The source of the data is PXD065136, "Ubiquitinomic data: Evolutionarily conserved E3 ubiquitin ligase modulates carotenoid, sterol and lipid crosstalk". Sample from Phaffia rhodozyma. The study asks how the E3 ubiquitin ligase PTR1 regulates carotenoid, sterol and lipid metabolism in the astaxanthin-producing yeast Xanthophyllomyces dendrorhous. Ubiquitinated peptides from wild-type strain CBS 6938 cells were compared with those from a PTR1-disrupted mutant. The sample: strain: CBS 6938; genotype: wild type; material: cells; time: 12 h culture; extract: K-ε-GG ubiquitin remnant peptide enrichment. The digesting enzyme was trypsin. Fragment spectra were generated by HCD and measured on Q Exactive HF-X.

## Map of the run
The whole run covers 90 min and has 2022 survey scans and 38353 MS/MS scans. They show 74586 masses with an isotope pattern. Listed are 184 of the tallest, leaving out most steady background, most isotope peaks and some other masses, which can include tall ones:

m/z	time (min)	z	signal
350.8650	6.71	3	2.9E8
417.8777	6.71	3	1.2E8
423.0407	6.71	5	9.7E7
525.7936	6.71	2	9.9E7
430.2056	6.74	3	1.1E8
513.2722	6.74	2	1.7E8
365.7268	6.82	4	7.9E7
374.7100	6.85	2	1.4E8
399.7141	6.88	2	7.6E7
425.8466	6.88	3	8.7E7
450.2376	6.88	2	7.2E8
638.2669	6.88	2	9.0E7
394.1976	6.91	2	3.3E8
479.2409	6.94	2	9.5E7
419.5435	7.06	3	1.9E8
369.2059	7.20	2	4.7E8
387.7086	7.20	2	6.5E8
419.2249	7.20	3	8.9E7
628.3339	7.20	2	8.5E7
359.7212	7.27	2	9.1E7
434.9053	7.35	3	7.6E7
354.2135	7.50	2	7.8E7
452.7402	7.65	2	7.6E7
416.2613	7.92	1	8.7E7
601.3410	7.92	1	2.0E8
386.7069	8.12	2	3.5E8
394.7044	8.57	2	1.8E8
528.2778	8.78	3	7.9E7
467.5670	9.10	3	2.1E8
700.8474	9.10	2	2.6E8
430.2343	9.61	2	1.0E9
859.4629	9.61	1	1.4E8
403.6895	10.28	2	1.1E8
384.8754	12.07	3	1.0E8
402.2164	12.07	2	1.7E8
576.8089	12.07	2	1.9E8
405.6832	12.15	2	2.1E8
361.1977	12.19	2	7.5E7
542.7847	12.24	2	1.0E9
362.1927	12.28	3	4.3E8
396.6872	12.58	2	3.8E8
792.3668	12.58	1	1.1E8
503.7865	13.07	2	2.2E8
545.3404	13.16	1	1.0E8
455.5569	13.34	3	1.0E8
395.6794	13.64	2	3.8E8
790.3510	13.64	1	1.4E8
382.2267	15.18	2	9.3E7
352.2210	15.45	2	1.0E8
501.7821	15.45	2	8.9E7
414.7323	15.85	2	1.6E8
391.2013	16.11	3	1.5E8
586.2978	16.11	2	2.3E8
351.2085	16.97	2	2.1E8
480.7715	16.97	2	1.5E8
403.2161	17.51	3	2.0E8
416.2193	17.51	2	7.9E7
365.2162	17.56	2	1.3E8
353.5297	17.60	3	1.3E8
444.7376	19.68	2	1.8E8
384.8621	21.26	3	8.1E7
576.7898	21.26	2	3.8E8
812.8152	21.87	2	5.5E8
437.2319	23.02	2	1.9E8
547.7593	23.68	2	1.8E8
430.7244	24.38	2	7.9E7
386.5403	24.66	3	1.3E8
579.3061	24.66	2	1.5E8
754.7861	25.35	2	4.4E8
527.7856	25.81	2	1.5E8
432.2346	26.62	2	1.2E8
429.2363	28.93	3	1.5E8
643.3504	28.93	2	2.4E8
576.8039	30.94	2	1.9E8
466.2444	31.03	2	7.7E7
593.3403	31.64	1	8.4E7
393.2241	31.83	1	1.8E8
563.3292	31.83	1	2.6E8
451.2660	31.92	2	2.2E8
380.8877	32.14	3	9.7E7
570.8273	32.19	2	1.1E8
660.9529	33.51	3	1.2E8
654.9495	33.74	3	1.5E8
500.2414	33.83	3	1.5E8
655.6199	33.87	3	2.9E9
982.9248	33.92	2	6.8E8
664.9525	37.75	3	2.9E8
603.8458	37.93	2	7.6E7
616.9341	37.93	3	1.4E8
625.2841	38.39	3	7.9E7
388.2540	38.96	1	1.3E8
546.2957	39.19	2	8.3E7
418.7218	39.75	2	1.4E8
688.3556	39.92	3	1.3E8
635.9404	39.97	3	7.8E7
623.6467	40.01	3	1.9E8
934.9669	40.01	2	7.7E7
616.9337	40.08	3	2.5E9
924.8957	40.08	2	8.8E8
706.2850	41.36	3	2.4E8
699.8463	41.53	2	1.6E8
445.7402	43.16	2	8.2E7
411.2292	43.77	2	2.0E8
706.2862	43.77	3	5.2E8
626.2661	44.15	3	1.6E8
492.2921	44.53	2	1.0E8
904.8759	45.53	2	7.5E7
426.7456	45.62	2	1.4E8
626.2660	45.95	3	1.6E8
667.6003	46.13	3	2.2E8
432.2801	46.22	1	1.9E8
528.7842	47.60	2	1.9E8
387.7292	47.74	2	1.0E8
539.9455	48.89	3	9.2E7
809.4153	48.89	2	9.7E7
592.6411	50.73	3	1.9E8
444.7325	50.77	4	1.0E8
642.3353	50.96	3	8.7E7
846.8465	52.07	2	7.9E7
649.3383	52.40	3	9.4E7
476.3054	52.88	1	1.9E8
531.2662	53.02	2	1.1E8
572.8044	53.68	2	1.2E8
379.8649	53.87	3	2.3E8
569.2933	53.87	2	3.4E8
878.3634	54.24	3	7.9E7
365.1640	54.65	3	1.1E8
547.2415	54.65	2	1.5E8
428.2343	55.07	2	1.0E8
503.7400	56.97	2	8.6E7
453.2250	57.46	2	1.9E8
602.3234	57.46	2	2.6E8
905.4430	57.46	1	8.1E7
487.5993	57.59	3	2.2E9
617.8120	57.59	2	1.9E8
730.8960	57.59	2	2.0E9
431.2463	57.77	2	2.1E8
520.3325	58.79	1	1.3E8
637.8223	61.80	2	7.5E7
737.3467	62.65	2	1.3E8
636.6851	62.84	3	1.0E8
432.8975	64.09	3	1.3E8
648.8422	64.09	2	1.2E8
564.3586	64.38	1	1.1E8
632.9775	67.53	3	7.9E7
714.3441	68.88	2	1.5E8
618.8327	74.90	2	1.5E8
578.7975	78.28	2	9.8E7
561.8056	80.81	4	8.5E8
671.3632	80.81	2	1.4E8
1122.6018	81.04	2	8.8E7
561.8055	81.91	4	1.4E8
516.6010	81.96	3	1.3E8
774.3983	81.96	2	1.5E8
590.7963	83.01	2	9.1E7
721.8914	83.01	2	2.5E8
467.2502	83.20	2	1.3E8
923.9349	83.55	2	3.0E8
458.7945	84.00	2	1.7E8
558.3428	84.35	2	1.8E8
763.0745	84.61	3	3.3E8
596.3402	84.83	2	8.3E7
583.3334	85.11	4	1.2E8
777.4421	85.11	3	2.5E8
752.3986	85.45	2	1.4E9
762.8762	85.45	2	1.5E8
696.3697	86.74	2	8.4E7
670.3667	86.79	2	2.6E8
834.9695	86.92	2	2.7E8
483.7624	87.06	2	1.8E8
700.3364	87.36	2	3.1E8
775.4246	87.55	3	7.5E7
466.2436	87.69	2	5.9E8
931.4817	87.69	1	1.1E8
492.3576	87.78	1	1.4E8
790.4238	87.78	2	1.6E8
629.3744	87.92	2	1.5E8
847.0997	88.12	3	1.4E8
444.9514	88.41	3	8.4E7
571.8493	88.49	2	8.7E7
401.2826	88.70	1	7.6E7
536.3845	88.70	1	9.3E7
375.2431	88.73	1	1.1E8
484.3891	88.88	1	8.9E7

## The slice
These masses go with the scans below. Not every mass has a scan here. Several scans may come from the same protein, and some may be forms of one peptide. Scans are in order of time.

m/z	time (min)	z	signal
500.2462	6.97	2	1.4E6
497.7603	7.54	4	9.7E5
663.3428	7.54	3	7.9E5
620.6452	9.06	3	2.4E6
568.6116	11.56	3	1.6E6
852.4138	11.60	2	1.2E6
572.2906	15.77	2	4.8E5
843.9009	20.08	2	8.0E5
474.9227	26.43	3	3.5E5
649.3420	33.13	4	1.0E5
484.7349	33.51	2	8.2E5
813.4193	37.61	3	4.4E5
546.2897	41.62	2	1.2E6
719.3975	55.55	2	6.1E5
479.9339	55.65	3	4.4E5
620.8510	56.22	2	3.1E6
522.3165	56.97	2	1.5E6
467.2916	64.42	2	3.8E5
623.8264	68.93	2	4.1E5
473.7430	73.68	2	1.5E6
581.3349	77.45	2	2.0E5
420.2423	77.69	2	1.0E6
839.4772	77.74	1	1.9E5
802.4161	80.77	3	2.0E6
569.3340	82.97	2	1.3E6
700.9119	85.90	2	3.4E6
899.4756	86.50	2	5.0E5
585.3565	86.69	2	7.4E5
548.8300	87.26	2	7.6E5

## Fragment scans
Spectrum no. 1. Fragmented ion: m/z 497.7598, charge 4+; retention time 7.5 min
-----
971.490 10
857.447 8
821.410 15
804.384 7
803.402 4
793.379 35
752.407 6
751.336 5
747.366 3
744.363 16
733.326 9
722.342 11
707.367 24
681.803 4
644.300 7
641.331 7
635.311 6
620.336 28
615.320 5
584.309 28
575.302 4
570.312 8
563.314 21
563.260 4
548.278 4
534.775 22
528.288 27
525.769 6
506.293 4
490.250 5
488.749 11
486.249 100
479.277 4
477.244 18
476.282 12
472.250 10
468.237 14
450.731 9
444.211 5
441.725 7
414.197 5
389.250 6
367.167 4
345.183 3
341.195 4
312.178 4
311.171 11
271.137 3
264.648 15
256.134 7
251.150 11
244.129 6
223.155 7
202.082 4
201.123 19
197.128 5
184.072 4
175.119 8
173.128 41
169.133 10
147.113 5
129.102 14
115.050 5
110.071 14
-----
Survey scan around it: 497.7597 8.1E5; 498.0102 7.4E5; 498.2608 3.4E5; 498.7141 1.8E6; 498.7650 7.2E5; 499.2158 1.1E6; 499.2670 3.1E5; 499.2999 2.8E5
Fragment ions:
ion	m/z
y1-H2O	129.102
y1	147.113
int(PV-CO)	169.133
int(NS-H2O)	184.072
int(PV)	197.128
int(NS)	202.082
b4-NH3^2	256.134
b4^2	264.648
int(PVN)	311.171
y6-H2O^2	345.183
y2	389.250
b8-H2O^2	441.725
int(PSSTA)	444.211
b8^2	450.731
y3	476.282
b9-H2O^2	477.244
b9^2	486.249
b10-H2O^2	525.769
b4	528.288
b10^2	534.775
y4	563.314
b11-H2O^2	575.302
b11^2	584.309
y5	620.336
b12^2	641.331
y6	707.367
y7-H2O	803.402
y7-NH3	804.384
y7	821.410
b9	971.490
Putative peptide: KRQDPSSTAPVNSGSSK[GG]K
Confidence: probable, 95%
Other candidates: -
Source protein: Nucleolar protein 12 (A0A0F7SWC4, Phaffia rhodozyma)

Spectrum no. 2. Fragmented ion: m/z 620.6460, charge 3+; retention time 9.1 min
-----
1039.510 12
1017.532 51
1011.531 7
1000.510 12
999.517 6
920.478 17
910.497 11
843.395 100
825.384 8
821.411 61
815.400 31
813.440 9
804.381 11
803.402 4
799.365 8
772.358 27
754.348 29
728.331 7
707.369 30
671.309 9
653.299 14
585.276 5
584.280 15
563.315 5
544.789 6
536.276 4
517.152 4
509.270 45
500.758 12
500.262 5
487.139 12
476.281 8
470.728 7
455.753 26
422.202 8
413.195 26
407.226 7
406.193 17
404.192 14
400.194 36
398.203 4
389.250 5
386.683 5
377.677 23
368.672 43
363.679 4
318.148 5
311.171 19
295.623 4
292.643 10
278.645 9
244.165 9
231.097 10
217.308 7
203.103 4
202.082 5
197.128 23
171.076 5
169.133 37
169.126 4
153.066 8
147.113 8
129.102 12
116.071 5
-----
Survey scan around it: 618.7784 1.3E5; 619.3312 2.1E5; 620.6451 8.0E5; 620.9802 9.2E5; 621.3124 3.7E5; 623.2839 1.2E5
Against scan 1, the neutral mass is about 128.09 Da lighter. Shared peaks include scan 1's y1, y2, y3, y4, y6 and y7. Shifted by that mass, divided by the ion's charge: scan 1's b4 to 400.194 (b3 here), b8^2 to 386.683 (b7^2 here), b9 to 843.395 (b8 here), b9^2 to 422.202 (b8^2 here), b10^2 to 470.728 (b9^2 here).
Fragment ions:
ion	m/z
y1-H2O	129.102
y1	147.113
int(PV-CO)	169.133
int(PV)	197.128
int(NS)	202.082
b5^2	292.643
int(PVN)	311.171
b7-H2O^2	377.677
b7^2	386.683
y2	389.250
int(PVNS)	398.203
b3	400.194
b8-H2O^2	413.195
b8^2	422.202
b9^2	470.728
y3	476.281
y9-H2O^2	500.262
y9-NH3^2	500.758
y9^2	509.270
y10-NH3^2	536.276
y10^2	544.789
y4	563.315
b5	584.280
b6-H2O	653.299
b6	671.309
y6	707.369
b7-H2O	754.348
b7	772.358
y7-H2O	803.402
y7-NH3	804.381
a8	815.400
y7	821.411
b8-H2O	825.384
b8	843.395
y8	920.478
y9-H2O	999.517
y9-NH3	1000.510
y9	1017.532
b10	1039.510
Putative peptide: RQDPSSTAPVNSGSSK[GG]K
Confidence: confident, 99%
Other candidates: -
Source protein: Nucleolar protein 12 (A0A0F7SWC4, Phaffia rhodozyma)

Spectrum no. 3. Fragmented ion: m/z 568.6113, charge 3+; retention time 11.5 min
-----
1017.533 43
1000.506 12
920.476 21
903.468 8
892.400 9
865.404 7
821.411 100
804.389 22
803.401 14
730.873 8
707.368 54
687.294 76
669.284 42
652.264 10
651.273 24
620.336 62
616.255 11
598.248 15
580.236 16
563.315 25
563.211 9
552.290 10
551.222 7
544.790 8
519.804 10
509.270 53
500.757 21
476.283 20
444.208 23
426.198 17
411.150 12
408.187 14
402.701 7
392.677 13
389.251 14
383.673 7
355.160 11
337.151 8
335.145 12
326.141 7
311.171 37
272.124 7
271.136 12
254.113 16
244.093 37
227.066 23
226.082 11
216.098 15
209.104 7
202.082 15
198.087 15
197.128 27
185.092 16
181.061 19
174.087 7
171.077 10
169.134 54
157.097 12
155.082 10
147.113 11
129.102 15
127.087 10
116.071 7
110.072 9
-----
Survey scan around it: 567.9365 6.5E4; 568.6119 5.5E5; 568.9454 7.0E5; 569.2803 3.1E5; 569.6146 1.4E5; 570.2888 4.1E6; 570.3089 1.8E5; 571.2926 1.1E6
Against scan 2, the neutral mass is about 156.10 Da lighter. Recurring here: that scan's y3, y4, y6, y7, y8, y9, y9^2 and y10^2. Moved by the same mass: scan 2's b3 to 244.093 (b2 here), b7 to 616.255 (b6 here), b8 to 687.294 (b7 here).
Fragment ions:
ion	m/z
y1-H2O	129.102
y1	147.113
int(PS-CO)	157.097
int(PV-CO)	169.134
int(NS-CO)	174.087
int(PS)	185.092
int(PV)	197.128
int(NS)	202.082
a2	216.098
b2-H2O	226.082
b2-NH3	227.066
b2	244.093
int(PSS-H2O)	254.113
int(PSS)	272.124
int(PVN)	311.171
y2	389.251
b4-NH3	411.150
int(PSSTA)	444.208
y3	476.283
y9-NH3^2	500.757
y9^2	509.270
y10^2	544.790
y4	563.315
b6-H2O	598.248
b6	616.255
y5	620.336
b7-H2O	669.284
b7	687.294
y6	707.368
y14^2	730.873
y7-H2O	803.401
y7-NH3	804.389
y7	821.411
b9-H2O	865.404
y8	920.476
y9-NH3	1000.506
y9	1017.533
Putative peptide: QDPSSTAPVNSGSSK[GG]K
Confidence: confident, 99%
Other candidates: -
Source protein: Nucleolar protein 12 (A0A0F7SWC4, Phaffia rhodozyma)

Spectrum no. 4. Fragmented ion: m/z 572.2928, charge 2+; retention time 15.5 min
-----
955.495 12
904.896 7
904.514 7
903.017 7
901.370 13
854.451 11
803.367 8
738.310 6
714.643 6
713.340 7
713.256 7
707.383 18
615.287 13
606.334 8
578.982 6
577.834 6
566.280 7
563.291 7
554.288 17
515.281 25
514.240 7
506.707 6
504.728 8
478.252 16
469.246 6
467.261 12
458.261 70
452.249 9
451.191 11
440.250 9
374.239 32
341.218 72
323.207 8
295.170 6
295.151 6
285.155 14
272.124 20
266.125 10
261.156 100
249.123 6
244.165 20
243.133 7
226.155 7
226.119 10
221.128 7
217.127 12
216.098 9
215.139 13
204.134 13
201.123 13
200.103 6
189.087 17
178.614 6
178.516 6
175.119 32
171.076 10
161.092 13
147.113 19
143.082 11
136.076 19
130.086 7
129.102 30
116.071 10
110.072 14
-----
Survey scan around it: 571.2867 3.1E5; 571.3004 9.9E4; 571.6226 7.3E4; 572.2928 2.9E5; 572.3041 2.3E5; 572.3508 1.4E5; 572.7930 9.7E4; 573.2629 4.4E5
Fragment ions:
ion	m/z
immonium H	110.072
y1-H2O	129.102
y1-NH3	130.086
y1	147.113
a2	161.092
b2-H2O	171.076
b2	189.087
y2-H2O	226.155
y2	244.165
b3-H2O	272.124
y3-H2O	323.207
y3	341.218
y4-NH3	452.249
y8-H2O^2	469.246
y8^2	478.252
int(FTHQ)	514.240
parent-H2O^2	563.291
y5	606.334
y6	707.383
b7	803.367
y7	854.451
y8	955.495
Putative peptide: STTFTHQPPK
Confidence: confident, 99%
Other candidates: -
Source protein: Gluconate transport-inducing protein (A0A0F7SJD5, Phaffia rhodozyma)

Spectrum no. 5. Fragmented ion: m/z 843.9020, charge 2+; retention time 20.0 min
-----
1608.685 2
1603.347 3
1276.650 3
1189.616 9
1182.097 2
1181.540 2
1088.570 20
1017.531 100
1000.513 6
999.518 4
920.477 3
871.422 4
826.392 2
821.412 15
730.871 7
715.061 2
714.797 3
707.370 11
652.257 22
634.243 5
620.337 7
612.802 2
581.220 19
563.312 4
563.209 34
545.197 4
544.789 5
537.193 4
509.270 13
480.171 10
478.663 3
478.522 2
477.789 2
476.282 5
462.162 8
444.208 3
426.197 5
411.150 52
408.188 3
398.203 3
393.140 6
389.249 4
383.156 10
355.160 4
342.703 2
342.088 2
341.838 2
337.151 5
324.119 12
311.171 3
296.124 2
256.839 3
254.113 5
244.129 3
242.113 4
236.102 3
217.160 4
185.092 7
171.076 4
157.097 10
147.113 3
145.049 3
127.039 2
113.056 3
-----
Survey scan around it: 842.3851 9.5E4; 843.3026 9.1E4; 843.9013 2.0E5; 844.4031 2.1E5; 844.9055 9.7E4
Compared with scan 3, this peptide measures about 17.02 Da lighter. The peaks in common include that scan's y5, y6, y7, y8, y9, y9^2, y10^2 and y14^2.
Fragment ions:
ion	m/z
y1	147.113
int(PS-CO)	157.097
int(PS)	185.092
a3	296.124
int(PVN)	311.171
b3	324.119
a4	383.156
y2	389.249
b4-H2O	393.140
int(PVNS)	398.203
b4	411.150
int(PSSTA)	444.208
y3	476.282
b5-H2O	480.171
y9^2	509.270
y10^2	544.789
y4	563.312
b6-H2O	581.220
y5	620.337
b7-H2O	652.257
y6	707.370
y14^2	730.871
y7	821.412
y8	920.477
y9-H2O	999.518
y9-NH3	1000.513
y9	1017.531
y10	1088.570
y11	1189.616
y12	1276.650
Putative peptide: [Gln->pyro-Glu]-QDPSSTAPVNSGSSK[GG]K
Confidence: confident, 98%
Other candidates: -
Source protein: Nucleolar protein 12 (A0A0F7SWC4, Phaffia rhodozyma)

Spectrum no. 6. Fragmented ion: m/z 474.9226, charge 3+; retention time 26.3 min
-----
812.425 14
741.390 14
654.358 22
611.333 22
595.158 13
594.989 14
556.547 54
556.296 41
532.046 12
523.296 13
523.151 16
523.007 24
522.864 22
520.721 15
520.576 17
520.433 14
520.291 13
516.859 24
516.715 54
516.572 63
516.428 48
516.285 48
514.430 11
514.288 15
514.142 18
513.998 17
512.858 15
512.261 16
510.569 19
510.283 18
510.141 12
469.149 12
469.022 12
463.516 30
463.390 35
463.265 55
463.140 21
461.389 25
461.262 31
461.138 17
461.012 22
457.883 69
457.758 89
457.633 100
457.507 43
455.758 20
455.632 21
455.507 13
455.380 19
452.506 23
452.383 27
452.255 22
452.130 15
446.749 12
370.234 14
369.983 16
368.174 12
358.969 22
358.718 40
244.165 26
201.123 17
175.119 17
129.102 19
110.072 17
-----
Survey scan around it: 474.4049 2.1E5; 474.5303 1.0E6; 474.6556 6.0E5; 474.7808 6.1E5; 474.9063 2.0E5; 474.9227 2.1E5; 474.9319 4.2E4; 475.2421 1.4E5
Fragment ions:
ion	m/z
immonium H	110.072
y1-H2O	129.102
b3-H2O^2	175.119
y2	244.165
y4	512.261
y5	611.333
b6	654.358
b7	741.390
b8	812.425
Putative peptide: RPITADSAVMHPK
Confidence: probable, 90%
Other candidates: -
Source protein: Clathrin heavy chain (A0A0F7SQW9, Phaffia rhodozyma)

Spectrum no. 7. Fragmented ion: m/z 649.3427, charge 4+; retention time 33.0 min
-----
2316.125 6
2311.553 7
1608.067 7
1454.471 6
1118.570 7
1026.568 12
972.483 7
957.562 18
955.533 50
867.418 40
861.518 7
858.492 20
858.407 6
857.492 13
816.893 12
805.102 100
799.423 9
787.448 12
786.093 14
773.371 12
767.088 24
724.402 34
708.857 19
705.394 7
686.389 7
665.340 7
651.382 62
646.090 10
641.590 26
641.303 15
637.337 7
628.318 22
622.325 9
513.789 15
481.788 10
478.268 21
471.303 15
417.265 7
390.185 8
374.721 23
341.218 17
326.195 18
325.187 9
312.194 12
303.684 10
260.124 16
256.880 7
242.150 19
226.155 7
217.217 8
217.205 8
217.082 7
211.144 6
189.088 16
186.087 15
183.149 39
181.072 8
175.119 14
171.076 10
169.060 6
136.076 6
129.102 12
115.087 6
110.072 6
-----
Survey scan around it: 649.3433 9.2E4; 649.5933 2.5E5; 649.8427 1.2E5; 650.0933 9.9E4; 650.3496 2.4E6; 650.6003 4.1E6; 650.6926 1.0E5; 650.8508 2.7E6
Fragment ions:
ion	m/z
int(TS-H2O)	171.076
y1	175.119
int(PI-CO)	183.149
int(TS)	189.088
int(PI)	211.144
int(SE)	217.082
int(PK)	226.155
int(ATS)	260.124
int(PIT)	312.194
int(PVQ)	325.187
b6^2	326.195
b7^2	374.721
y4	471.303
y9^2	478.268
b9^2	481.788
y10^2	513.789
b6	651.382
y13^2	665.340
y6	686.389
y14^2	708.857
y15^2	773.371
y7	787.448
y23^3	799.423
y16^2	816.893
y17-H2O^2	858.407
b8	861.518
y17^2	867.418
y9	955.533
y19^2	972.483
y10	1026.568
Putative peptide: TPKPVQPITSESSTDAPATSQPAKR
Confidence: confident, 99%
Other candidates: -
Source protein: Nucleolar protein 12 (A0A0F7SWC4, Phaffia rhodozyma)

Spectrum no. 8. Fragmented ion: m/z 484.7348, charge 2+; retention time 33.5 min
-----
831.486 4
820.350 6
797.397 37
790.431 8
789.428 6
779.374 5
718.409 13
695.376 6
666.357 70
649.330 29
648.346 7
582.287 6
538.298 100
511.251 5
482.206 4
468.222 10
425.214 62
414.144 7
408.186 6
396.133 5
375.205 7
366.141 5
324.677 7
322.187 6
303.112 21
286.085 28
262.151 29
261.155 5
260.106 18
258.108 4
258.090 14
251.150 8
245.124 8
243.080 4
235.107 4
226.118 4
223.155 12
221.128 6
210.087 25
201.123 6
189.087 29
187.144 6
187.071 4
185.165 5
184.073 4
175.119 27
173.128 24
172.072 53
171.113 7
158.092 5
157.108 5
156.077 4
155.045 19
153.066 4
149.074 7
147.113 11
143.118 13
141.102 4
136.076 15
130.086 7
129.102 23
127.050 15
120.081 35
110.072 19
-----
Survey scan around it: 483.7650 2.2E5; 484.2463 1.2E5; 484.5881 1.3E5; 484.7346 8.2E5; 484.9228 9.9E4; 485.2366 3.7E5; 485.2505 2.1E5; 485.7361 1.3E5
Fragment ions:
ion	m/z
immonium Y	136.076
b2-NH3	155.045
y1-H2O	157.108
y1-NH3	158.092
b2	172.072
y1	175.119
y2-NH3	245.124
int(MQ)	260.106
y2	262.151
b3-NH3	286.085
b3	303.112
y5-H2O^2	324.677
y3-NH3	408.186
b4-NH3	414.144
y3	425.214
y4	538.298
y5-H2O	648.346
y5-NH3	649.330
y5	666.357
y6	797.397
Putative peptide: GNMQLYSR
Confidence: confident, 99%
Other candidates: -
Source protein: Clathrin heavy chain (A0A0F7SQW9, Phaffia rhodozyma)

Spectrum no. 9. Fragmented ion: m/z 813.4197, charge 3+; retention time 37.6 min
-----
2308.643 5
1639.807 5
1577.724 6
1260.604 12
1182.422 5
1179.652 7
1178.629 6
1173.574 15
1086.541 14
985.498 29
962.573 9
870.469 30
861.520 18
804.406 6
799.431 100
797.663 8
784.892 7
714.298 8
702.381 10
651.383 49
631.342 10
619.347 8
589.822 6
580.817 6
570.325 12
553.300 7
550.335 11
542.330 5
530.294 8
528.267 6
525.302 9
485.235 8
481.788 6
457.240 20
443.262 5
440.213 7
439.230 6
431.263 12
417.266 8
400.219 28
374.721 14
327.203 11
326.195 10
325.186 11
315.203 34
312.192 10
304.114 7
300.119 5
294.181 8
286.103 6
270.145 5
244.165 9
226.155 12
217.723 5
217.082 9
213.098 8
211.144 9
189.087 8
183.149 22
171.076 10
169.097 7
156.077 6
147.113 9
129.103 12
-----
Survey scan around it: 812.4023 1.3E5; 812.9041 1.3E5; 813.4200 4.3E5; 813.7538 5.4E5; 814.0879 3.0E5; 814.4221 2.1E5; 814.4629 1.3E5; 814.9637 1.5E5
Against scan 7, this peptide measures about 156.10 Da lighter. Shared peaks include scan 7's b6, b6^2, b7^2, b8 and b9^2. Moved by the same mass, divided by the ion's charge: scan 7's y4 to 315.203 (y3 here), y6 to 530.294 (y5 here), y7 to 631.342 (y6 here), y9 to 799.431 (y8 here), y9^2 to 400.219 (y8^2 here).
Fragment ions:
ion	m/z
y1-H2O	129.103
y1	147.113
int(AP)	169.097
int(TS-H2O)	171.076
int(PI-CO)	183.149
int(TS)	189.087
int(PI)	211.144
int(SE)	217.082
int(PK)	226.155
int(PAT)	270.145
int(SES-H2O)	286.103
int(PIT-H2O)	294.181
int(SES)	304.114
int(PIT)	312.192
y3	315.203
int(PVQ)	325.186
b6^2	326.195
b3	327.203
b7^2	374.721
y8^2	400.219
b8^2	431.263
y4	443.262
b9^2	481.788
int(PATSQ)	485.235
b10^2	525.302
int(PITSE)	528.267
y5	530.294
int(PKPVQ)	550.335
b11-H2O^2	580.817
b11^2	589.822
y6	631.342
b6	651.383
y7	702.381
b15^2	784.892
y8	799.431
b8	861.520
y9	870.469
b9	962.573
y10	985.498
y11	1086.541
y12	1173.574
y13	1260.604
y16	1577.724
b16	1639.807
Putative peptide: TPKPVQPITSESSTDAPATSQPAK
Confidence: confident, 98%
Other candidates: -
Source protein: Nucleolar protein 12 (A0A0F7SWC4, Phaffia rhodozyma)

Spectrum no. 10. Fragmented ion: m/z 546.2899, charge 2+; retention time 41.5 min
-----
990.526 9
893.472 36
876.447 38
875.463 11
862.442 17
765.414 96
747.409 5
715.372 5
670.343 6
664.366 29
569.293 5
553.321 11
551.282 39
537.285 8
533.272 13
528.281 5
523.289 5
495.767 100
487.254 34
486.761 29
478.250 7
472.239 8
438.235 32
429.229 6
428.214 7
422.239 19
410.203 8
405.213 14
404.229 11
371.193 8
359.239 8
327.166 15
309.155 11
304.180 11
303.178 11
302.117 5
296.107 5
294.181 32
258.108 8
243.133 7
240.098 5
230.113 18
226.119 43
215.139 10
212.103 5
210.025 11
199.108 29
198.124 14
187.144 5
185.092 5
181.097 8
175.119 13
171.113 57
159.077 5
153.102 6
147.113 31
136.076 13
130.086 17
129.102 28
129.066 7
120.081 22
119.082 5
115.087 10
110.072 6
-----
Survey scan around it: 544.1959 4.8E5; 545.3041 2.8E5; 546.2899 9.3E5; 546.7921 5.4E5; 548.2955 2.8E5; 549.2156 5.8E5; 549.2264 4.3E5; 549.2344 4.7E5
Fragment ions:
ion	m/z
immonium F	120.081
y1-H2O	129.102
y1-NH3	130.086
y1	147.113
a2	171.113
b2-H2O	181.097
int(TI-CO)	187.144
int(PQ-CO)	198.124
b2	199.108
int(QT-H2O)	212.103
int(TI)	215.139
int(PQ)	226.119
int(QT)	230.113
int(EQ-H2O)	240.098
int(IE)	243.133
int(EQ)	258.108
y2	294.181
b3-H2O	309.155
b3	327.166
int(IEQ)	371.193
y3-H2O	404.229
y3-NH3	405.213
b4-H2O	410.203
y3	422.239
b4	428.214
y7-H2O^2	438.235
int(QTIE)	472.239
y8-H2O^2	486.761
y8-NH3^2	487.254
y8^2	495.767
b5-H2O	523.289
y4-H2O	533.272
parent-H2O^2	537.285
y4	551.282
int(PQTIE)	569.293
y5	664.366
b6	670.343
y6-H2O	747.409
y6	765.414
y7-H2O	875.463
y7-NH3	876.447
y7	893.472
y8	990.526
Putative peptide: TPQTIEQFK
Confidence: confident, 99%
Other candidates: -
Source protein: Clathrin heavy chain (A0A0F7SQW9, Phaffia rhodozyma)

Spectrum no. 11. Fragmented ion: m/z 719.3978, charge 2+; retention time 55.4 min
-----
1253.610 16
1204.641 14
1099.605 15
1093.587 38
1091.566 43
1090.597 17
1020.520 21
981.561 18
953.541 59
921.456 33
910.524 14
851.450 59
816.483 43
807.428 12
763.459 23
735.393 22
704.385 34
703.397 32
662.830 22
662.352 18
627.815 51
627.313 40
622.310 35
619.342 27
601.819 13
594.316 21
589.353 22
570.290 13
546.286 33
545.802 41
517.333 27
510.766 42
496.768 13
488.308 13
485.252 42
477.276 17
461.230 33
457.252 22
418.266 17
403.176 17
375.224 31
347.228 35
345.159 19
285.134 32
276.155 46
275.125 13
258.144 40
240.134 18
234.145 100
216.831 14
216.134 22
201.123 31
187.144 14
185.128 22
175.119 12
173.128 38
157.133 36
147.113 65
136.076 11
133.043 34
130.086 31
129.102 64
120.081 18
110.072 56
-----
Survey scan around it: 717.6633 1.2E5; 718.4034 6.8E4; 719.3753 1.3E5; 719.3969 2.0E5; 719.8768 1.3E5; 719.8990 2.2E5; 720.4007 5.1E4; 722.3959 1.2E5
Fragment ions:
ion	m/z
immonium H	110.072
immonium F	120.081
y1-H2O	129.102
y1-NH3	130.086
y1	147.113
int(IA-CO)	157.133
a2	173.128
int(IA)	185.128
b2	201.123
y2-H2O	216.134
y2	234.145
int(HH)	275.125
int(FH)	285.134
y3	347.228
y4	418.266
b8^2	461.230
y9^2	477.276
b4	485.252
b9^2	510.766
y5	517.333
y10^2	545.802
b10^2	546.286
a5	594.316
y11^2	619.342
b5	622.310
y7	703.397
b6	735.393
y8	816.483
b8	921.456
y9	953.541
b9	1020.520
y10	1090.597
b10	1091.566
b11	1204.641
Putative peptide: TVFHHIADVALSK
Confidence: confident, 99%
Other candidates: -
Source protein: Transcription regulator HTH, APSES-type DNA-binding domain (A0A0F7SIS1, Phaffia rhodozyma)

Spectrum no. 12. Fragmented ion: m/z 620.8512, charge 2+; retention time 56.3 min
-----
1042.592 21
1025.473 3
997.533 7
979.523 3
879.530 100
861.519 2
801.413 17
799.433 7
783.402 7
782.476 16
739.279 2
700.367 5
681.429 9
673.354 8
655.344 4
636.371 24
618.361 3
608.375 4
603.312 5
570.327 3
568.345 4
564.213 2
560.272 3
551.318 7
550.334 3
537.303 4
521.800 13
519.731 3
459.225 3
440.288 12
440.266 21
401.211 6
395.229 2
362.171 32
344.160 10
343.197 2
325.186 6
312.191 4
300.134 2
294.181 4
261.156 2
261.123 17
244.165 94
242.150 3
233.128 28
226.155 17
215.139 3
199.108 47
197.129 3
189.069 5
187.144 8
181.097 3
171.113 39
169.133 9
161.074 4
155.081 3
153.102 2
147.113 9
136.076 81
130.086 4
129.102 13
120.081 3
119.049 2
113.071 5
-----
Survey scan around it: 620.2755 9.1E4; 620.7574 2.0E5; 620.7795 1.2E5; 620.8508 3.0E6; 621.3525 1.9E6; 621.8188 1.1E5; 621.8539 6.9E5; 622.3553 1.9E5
Fragment ions:
ion	m/z
y1-H2O	129.102
y1-NH3	130.086
immonium Y	136.076
y1	147.113
int(PV-CO)	169.133
a2	171.113
b2-H2O	181.097
int(TI-CO)	187.144
int(PV)	197.129
b2	199.108
int(TI)	215.139
y2-H2O	226.155
int(PY-CO)	233.128
int(IQ)	242.150
y2	244.165
int(PY)	261.123
int(PVP)	294.181
int(PTI)	312.191
int(QPV)	325.186
int(TIQ)	343.197
b3-H2O	344.160
b3	362.171
y8^2	440.266
y4	440.288
b4	459.225
y9^2	521.800
int(PTIQP)	537.303
y5-NH3	551.318
b5	560.272
y5	568.345
y10^2	570.327
int(PTIQPV)	636.371
b6-H2O	655.344
b6	673.354
y6	681.429
int(PYPTIQ)	700.367
y7	782.476
b7-H2O	783.402
b7	801.413
y8-H2O	861.519
y8	879.530
b9-H2O	979.523
b9	997.533
y9	1042.592
Putative peptide: TPYPTIQPVPK
Confidence: confident, 99%
Other candidates: -
Source protein: Nucleolar protein 12 (A0A0F7SWC4, Phaffia rhodozyma)

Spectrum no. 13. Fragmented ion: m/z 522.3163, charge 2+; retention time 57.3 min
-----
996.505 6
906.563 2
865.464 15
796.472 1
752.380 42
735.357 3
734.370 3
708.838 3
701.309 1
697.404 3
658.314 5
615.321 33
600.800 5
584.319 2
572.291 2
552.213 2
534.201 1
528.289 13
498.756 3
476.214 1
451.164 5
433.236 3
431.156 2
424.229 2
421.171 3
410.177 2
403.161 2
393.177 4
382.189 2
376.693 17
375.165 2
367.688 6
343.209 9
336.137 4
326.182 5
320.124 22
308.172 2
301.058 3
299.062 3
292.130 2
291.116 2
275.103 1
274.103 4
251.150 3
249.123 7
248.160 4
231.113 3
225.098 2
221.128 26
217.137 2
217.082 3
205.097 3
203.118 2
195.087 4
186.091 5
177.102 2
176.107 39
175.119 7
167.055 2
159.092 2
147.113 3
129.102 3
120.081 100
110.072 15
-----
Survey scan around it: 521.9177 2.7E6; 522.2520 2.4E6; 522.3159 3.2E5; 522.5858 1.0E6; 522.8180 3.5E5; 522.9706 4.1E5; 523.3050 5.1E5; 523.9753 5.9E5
Fragment ions:
ion	m/z
immonium H	110.072
y1-H2O	129.102
y1	147.113
b2	195.087
y2	248.160
b3	308.172
b5	584.319
b6	697.404
b7	796.472
y8	906.563
Putative peptide: HGIIYLVTK
Confidence: probable, 90%
Other candidates: -
Source protein: Clathrin heavy chain (A0A0F7SQW9, Phaffia rhodozyma)
Looks chimeric with: FTDGFMIHSGQPAR, charge 3, m/z 521.92; its peaks: y1 175.119, b2 249.123, y3 343.209, b4 421.171, y5 528.289, y6 615.321, y7 752.380, y8 865.464, y9 996.505

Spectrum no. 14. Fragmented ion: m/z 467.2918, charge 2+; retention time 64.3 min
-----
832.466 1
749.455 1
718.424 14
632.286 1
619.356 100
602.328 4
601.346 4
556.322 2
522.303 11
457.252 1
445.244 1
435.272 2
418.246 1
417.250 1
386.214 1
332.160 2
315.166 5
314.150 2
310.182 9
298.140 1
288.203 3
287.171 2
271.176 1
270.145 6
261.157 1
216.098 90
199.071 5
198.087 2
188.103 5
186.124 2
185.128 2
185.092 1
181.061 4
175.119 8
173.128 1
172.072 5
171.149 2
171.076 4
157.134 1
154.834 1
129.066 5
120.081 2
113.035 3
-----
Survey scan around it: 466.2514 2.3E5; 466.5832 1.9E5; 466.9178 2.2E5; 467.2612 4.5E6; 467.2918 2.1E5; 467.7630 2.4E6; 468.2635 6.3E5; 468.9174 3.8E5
Fragment ions:
ion	m/z
a2	157.134
b2	185.128
y2	261.157
y6	749.455
Putative peptide: LAVLLYNK
Confidence: probable, 90%
Other candidates: -
Source protein: Clathrin heavy chain (A0A0F7SQW9, Phaffia rhodozyma)

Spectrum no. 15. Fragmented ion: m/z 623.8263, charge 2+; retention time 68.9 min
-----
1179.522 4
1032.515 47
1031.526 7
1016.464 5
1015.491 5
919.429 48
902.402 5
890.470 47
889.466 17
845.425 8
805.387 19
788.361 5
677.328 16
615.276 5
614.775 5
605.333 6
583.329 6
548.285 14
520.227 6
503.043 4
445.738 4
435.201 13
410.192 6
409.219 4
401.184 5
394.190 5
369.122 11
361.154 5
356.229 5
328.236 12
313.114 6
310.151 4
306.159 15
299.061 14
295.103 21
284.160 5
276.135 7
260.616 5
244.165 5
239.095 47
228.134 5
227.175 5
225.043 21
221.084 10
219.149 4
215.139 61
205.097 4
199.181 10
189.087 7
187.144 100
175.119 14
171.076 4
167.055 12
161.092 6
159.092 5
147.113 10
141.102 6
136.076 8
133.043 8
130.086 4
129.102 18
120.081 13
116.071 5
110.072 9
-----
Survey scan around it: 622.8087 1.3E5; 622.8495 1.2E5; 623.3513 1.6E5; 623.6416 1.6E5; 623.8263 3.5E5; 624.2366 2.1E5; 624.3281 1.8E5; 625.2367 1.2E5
Fragment ions:
ion	m/z
y1	175.119
a2	187.144
int(LL-CO)	199.181
b2	215.139
int(LL)	227.175
int(LN)	228.134
y2	306.159
y6-H2O^2	394.190
y3	435.201
y4	548.285
y5	677.328
y6-NH3	788.361
y6	805.387
y7-NH3	902.402
y7	919.429
y8-NH3	1015.491
y8	1032.515
Putative peptide: TLLNQEIEMR
Confidence: confident, 99%
Other candidates: -
Source protein: Transcription regulator HTH, APSES-type DNA-binding domain (A0A0F7SIS1, Phaffia rhodozyma)

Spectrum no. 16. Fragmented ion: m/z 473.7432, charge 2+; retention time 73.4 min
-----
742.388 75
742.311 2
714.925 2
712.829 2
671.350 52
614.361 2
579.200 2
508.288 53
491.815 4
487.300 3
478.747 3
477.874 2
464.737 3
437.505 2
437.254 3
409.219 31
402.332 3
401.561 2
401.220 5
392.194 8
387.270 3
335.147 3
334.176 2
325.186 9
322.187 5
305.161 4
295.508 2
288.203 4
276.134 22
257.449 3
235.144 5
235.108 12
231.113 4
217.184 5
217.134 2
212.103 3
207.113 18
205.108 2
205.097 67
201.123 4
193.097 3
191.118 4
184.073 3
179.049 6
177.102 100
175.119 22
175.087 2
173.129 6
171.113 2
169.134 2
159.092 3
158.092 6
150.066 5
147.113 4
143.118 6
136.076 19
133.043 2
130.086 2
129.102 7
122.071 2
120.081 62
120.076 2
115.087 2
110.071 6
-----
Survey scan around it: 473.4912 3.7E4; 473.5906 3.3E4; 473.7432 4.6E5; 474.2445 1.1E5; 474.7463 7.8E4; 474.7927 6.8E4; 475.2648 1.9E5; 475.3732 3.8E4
Fragment ions:
ion	m/z
immonium F	120.081
immonium Y	136.076
y1-NH3	158.092
y1	175.119
a2	177.102
b2	205.097
int(AY-CO)	207.113
int(AY)	235.108
b3	276.134
y2-NH3	305.161
y2	322.187
int(AYV)	334.176
y3-NH3	392.194
y3	409.219
parent-H2O^2	464.737
y4	508.288
y5	671.350
y6	742.388
Putative peptide: GFAYVSFR
Confidence: confident, 99%
Other candidates: -
Source protein: Nucleolar protein 12 (A0A0F7SWC4, Phaffia rhodozyma)

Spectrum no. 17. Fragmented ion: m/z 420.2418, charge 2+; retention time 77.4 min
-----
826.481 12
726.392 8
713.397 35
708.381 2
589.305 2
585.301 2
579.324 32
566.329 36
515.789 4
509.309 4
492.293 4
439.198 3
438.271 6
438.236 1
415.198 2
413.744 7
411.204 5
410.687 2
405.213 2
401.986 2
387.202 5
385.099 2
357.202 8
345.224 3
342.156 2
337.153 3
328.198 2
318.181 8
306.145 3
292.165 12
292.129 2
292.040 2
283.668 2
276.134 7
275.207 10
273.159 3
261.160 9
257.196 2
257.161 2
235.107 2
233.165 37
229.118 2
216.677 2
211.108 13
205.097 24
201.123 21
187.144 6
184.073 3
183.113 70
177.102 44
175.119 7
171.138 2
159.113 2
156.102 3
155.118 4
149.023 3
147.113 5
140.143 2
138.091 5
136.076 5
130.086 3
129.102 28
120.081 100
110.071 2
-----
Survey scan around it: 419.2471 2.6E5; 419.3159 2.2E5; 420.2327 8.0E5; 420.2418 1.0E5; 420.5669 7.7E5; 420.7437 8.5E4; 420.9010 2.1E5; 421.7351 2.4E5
Fragment ions:
ion	m/z
immonium F	120.081
y1	175.119
a2	233.165
y2-NH3	257.161
b2	261.160
int(SFA)	306.145
int(FAV)	318.181
y3-NH3	328.198
y3	345.224
int(SFAV)	405.213
y4	492.293
y5	579.324
y6-H2O	708.381
y6	726.392
Putative peptide: LFSFAVR
Confidence: probable, 90%
Other candidates: -
Source protein: Clathrin heavy chain (A0A0F7SQW9, Phaffia rhodozyma)

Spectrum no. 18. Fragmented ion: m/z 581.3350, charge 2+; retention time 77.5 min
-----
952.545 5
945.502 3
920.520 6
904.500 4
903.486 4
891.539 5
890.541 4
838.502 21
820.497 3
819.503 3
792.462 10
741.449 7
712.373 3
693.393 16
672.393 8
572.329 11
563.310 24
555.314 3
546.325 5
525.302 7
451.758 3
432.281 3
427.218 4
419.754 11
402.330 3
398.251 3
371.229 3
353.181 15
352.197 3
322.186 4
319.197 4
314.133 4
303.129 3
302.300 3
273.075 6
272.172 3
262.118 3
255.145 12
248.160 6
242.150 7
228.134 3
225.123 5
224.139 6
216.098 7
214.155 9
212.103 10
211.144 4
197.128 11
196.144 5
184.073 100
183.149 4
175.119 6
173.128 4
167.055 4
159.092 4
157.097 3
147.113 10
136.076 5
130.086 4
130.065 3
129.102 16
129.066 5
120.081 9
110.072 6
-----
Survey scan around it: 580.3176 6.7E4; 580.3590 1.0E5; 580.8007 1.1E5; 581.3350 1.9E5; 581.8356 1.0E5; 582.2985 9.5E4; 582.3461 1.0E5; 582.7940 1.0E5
Fragment ions:
ion	m/z
immonium F	120.081
y1-H2O	129.102
y1-NH3	130.086
y1	147.113
a2	214.155
b2-H2O	224.139
b2-NH3	225.123
b2	242.150
y2	248.160
y3	319.197
b3-H2O	352.197
b3-NH3	353.181
y4	432.281
y8-H2O^2	451.758
y5	546.325
parent-H2O^2	572.329
y6	693.393
b6-H2O	712.373
y7	792.462
y8-NH3	903.486
y8	920.520
Putative peptide: QLQVFNLATK
Confidence: confident, 99%
Other candidates: -
Source protein: Clathrin heavy chain (A0A0F7SQW9, Phaffia rhodozyma)

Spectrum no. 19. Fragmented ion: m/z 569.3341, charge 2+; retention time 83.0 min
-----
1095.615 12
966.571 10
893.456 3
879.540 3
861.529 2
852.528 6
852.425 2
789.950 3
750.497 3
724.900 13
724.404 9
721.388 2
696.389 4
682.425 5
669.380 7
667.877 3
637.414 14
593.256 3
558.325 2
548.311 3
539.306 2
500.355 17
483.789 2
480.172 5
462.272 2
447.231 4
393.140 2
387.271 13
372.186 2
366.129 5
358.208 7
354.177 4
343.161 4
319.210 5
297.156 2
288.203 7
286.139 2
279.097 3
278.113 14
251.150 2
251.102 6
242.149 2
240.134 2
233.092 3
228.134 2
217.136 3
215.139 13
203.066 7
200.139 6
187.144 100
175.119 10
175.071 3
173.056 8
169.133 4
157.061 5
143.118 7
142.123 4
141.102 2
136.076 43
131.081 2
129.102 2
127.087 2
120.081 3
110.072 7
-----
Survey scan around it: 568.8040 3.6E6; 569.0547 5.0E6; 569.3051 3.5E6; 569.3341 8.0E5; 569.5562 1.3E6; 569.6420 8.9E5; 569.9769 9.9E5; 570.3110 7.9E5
Fragment ions: nothing assigned
Putative peptide: unknown

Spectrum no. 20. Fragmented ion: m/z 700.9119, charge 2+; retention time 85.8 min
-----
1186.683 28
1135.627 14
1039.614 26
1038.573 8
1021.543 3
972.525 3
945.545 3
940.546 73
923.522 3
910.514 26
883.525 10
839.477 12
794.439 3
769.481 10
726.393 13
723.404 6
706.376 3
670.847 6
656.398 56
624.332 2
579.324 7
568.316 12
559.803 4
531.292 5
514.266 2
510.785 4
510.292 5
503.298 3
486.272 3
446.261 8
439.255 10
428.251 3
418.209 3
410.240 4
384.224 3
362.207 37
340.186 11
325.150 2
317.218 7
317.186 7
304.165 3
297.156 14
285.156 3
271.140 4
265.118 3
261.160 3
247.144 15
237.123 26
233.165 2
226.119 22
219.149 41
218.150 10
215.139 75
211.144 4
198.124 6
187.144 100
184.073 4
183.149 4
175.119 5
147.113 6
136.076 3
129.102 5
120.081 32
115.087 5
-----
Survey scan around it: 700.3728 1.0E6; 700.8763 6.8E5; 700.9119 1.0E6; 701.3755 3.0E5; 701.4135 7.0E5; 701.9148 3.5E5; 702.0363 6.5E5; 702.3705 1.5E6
Fragment ions:
ion	m/z
immonium F	120.081
y1-H2O	129.102
y1	147.113
int(LP-CO)	183.149
a2	187.144
int(LP)	211.144
b2	215.139
y2	218.150
int(FV-CO)	219.149
int(IF-CO)	233.165
int(FV)	247.144
int(IF)	261.160
int(VGN)	271.140
int(GNL)	285.156
int(FVG)	304.165
y3	317.218
int(PIE)	340.186
b3	362.207
int(VGNL)	384.224
int(FVGN)	418.209
y4-H2O	428.251
int(PIEV)	439.255
y4	446.261
int(PIEVA)	510.292
y6	656.398
y7	769.481
y8	883.525
y9-NH3	923.522
y9	940.546
y10	1039.614
y11	1186.683
Putative peptide: TIFVGNLPIEVAK
Confidence: confident, 99%
Other candidates: -
Source protein: Nucleolar protein 12 (A0A0F7SWC4, Phaffia rhodozyma)

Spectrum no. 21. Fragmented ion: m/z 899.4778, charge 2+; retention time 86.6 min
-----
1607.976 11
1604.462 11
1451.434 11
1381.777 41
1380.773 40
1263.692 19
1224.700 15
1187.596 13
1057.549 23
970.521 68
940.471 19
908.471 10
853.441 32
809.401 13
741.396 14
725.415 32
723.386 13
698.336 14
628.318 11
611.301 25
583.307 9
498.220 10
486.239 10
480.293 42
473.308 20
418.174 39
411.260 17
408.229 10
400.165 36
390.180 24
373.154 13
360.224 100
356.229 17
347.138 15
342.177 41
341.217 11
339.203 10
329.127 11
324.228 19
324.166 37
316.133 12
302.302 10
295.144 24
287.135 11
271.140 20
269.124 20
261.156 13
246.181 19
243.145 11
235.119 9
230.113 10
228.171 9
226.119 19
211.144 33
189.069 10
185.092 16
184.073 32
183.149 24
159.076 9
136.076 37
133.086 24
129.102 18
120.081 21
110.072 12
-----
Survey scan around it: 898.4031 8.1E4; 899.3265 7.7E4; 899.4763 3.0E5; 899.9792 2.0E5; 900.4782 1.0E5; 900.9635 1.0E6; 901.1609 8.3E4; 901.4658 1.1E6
Fragment ions:
ion	m/z
b2	159.076
int(GAP)	226.119
int(PLL)	324.228
b4-H2O	329.127
int(GAPL)	339.203
b4	347.138
y2	360.224
a5	390.180
b5-H2O	400.165
int(PLLS)	411.260
b5	418.174
y3	473.308
int(PGEDV)	498.220
int(PGEDVL)	611.301
b7	628.318
b8-H2O	723.386
b8	741.396
y8	970.521
y9	1057.549
y12	1380.773
y12 M+1	1381.777
Putative peptide: TGMGAPLLSPGEDVLK[GG]V
Confidence: confident, 99%
Other candidates: -
Source protein: Phosphatidic acid-preferring phospholipase A1, contains DDHD domain (A0A0F7SVG3, Phaffia rhodozyma)

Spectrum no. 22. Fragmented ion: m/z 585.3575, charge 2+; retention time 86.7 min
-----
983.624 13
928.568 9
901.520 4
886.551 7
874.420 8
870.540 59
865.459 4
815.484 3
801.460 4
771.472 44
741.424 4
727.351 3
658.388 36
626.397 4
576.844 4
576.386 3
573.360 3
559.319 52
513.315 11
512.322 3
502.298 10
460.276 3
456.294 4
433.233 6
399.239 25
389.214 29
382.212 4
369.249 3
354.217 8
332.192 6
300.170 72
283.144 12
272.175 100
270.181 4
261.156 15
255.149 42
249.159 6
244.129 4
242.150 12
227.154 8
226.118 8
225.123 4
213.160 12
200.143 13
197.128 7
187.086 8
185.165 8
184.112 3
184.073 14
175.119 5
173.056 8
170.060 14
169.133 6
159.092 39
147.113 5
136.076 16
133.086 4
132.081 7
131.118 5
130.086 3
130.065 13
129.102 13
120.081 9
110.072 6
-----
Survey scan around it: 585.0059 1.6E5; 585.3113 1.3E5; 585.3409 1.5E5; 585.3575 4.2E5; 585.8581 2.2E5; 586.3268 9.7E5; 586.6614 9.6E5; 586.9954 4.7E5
Fragment ions:
ion	m/z
y1-H2O	129.102
y1-NH3	130.086
y1	147.113
immonium W	159.092
int(LV-CO)	185.165
int(LV)	213.160
int(IGA)	242.150
y2-NH3	244.129
y2	261.156
int(LVG)	270.181
a2	272.175
b2	300.170
y3	332.192
int(VLVG)	369.249
y4	389.214
b3	399.239
y5	502.298
b4	512.322
y6	559.319
parent-NH3^2	576.844
y7	658.388
y8	771.472
y9	870.540
y10	983.624
Putative peptide: WLVLVGIGANK
Confidence: confident, 99%
Other candidates: -
Source protein: Clathrin heavy chain (A0A0F7SQW9, Phaffia rhodozyma)

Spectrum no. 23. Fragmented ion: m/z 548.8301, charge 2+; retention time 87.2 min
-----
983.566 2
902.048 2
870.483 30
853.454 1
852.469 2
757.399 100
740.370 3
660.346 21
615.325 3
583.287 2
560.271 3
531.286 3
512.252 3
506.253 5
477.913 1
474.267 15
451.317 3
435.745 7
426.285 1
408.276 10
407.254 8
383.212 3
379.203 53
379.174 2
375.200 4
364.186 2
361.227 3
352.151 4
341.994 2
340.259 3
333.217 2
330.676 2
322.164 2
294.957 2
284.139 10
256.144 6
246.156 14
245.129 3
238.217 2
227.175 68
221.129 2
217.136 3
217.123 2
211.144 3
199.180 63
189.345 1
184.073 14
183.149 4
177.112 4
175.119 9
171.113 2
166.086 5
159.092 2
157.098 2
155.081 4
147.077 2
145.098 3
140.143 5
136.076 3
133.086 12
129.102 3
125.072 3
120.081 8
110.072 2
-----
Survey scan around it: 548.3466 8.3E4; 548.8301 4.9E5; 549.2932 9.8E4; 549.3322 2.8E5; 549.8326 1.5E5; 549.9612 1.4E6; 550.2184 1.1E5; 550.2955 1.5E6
Fragment ions:
ion	m/z
immonium W	159.092
y1	175.119
int(LP-CO)	183.149
a2	199.180
int(LP)	211.144
b2	227.175
y2	246.156
int(PW-CO)	256.144
int(PW)	284.139
y5-NH3^2	322.164
y5^2	330.676
b3	340.259
y3	375.200
y6^2	379.203
y7^2	435.745
y4	474.267
int(PWVE)	512.252
int(PWVEA)	583.287
y5	660.346
y6-NH3	740.370
y6	757.399
y7-H2O	852.469
y7-NH3	853.454
y7	870.483
y8	983.566
Putative peptide: LILPWVEAR
Confidence: confident, 99%
Other candidates: -
Source protein: Clathrin heavy chain (A0A0F7SQW9, Phaffia rhodozyma)

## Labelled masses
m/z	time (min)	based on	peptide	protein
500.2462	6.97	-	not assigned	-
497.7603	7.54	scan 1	KRQDPSSTAPVNSGSSK[GG]K	Nucleolar protein 12 (A0A0F7SWC4)
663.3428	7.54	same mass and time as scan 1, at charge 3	KRQDPSSTAPVNSGSSK[GG]K	Nucleolar protein 12 (A0A0F7SWC4)
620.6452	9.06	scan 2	RQDPSSTAPVNSGSSK[GG]K	Nucleolar protein 12 (A0A0F7SWC4)
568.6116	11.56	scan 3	QDPSSTAPVNSGSSK[GG]K	Nucleolar protein 12 (A0A0F7SWC4)
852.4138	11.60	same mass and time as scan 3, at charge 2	QDPSSTAPVNSGSSK[GG]K	Nucleolar protein 12 (A0A0F7SWC4)
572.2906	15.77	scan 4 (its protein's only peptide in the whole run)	STTFTHQPPK	Gluconate transport-inducing protein (A0A0F7SJD5) (rests on one peptide)
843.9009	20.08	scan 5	[Gln->pyro-Glu]-QDPSSTAPVNSGSSK[GG]K	Nucleolar protein 12 (A0A0F7SWC4)
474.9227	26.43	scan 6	RPITADSAVMHPK	Clathrin heavy chain (A0A0F7SQW9)
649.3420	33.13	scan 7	TPKPVQPITSESSTDAPATSQPAKR	Nucleolar protein 12 (A0A0F7SWC4)
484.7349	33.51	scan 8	GNMQLYSR	Clathrin heavy chain (A0A0F7SQW9)
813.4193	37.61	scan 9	TPKPVQPITSESSTDAPATSQPAK	Nucleolar protein 12 (A0A0F7SWC4)
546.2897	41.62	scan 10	TPQTIEQFK	Clathrin heavy chain (A0A0F7SQW9)
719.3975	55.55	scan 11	TVFHHIADVALSK	Transcription regulator HTH, APSES-type DNA-binding domain (A0A0F7SIS1)
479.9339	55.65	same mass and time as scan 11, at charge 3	TVFHHIADVALSK	Transcription regulator HTH, APSES-type DNA-binding domain (A0A0F7SIS1)
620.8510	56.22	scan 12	TPYPTIQPVPK	Nucleolar protein 12 (A0A0F7SWC4)
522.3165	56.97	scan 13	HGIIYLVTK	Clathrin heavy chain (A0A0F7SQW9)
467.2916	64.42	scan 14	LAVLLYNK	Clathrin heavy chain (A0A0F7SQW9)
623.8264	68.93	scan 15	TLLNQEIEMR	Transcription regulator HTH, APSES-type DNA-binding domain (A0A0F7SIS1)
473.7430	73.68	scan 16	GFAYVSFR	Nucleolar protein 12 (A0A0F7SWC4)
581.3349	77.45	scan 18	QLQVFNLATK	Clathrin heavy chain (A0A0F7SQW9)
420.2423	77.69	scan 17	LFSFAVR	Clathrin heavy chain (A0A0F7SQW9)
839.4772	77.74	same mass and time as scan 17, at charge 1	LFSFAVR	Clathrin heavy chain (A0A0F7SQW9)
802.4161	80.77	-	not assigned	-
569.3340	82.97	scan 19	not assigned	-
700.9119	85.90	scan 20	TIFVGNLPIEVAK	Nucleolar protein 12 (A0A0F7SWC4)
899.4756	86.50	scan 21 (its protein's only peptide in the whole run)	TGMGAPLLSPGEDVLK[GG]V	Phosphatidic acid-preferring phospholipase A1, contains DDHD domain (A0A0F7SVG3) (rests on one peptide)
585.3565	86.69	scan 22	WLVLVGIGANK	Clathrin heavy chain (A0A0F7SQW9)
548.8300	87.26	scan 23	LILPWVEAR	Clathrin heavy chain (A0A0F7SQW9)

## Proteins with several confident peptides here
- Scans 1, 2, 3, 5, 7, 9, 12, 16 and 20: 8 peptides of Nucleolar protein 12 (A0A0F7SWC4, Phaffia rhodozyma). These scans cover residues 71-113, 222-234, 483-490 and 551-561 of its 654 residues.
- Scans 6, 8, 10, 13, 14, 17, 18, 22 and 23: 9 peptides of Clathrin heavy chain (A0A0F7SQW9, Phaffia rhodozyma). These scans cover residues 60-72, 83-92, 160-170, 179-186, 215-221, 269-277, 393-401, 857-865 and 1512-1519 of its 1673 residues.
- Scans 11 and 15: 2 peptides of Transcription regulator HTH, APSES-type DNA-binding domain (A0A0F7SIS1, Phaffia rhodozyma). These scans cover residues 432-444 and 745-754 of its 878 residues.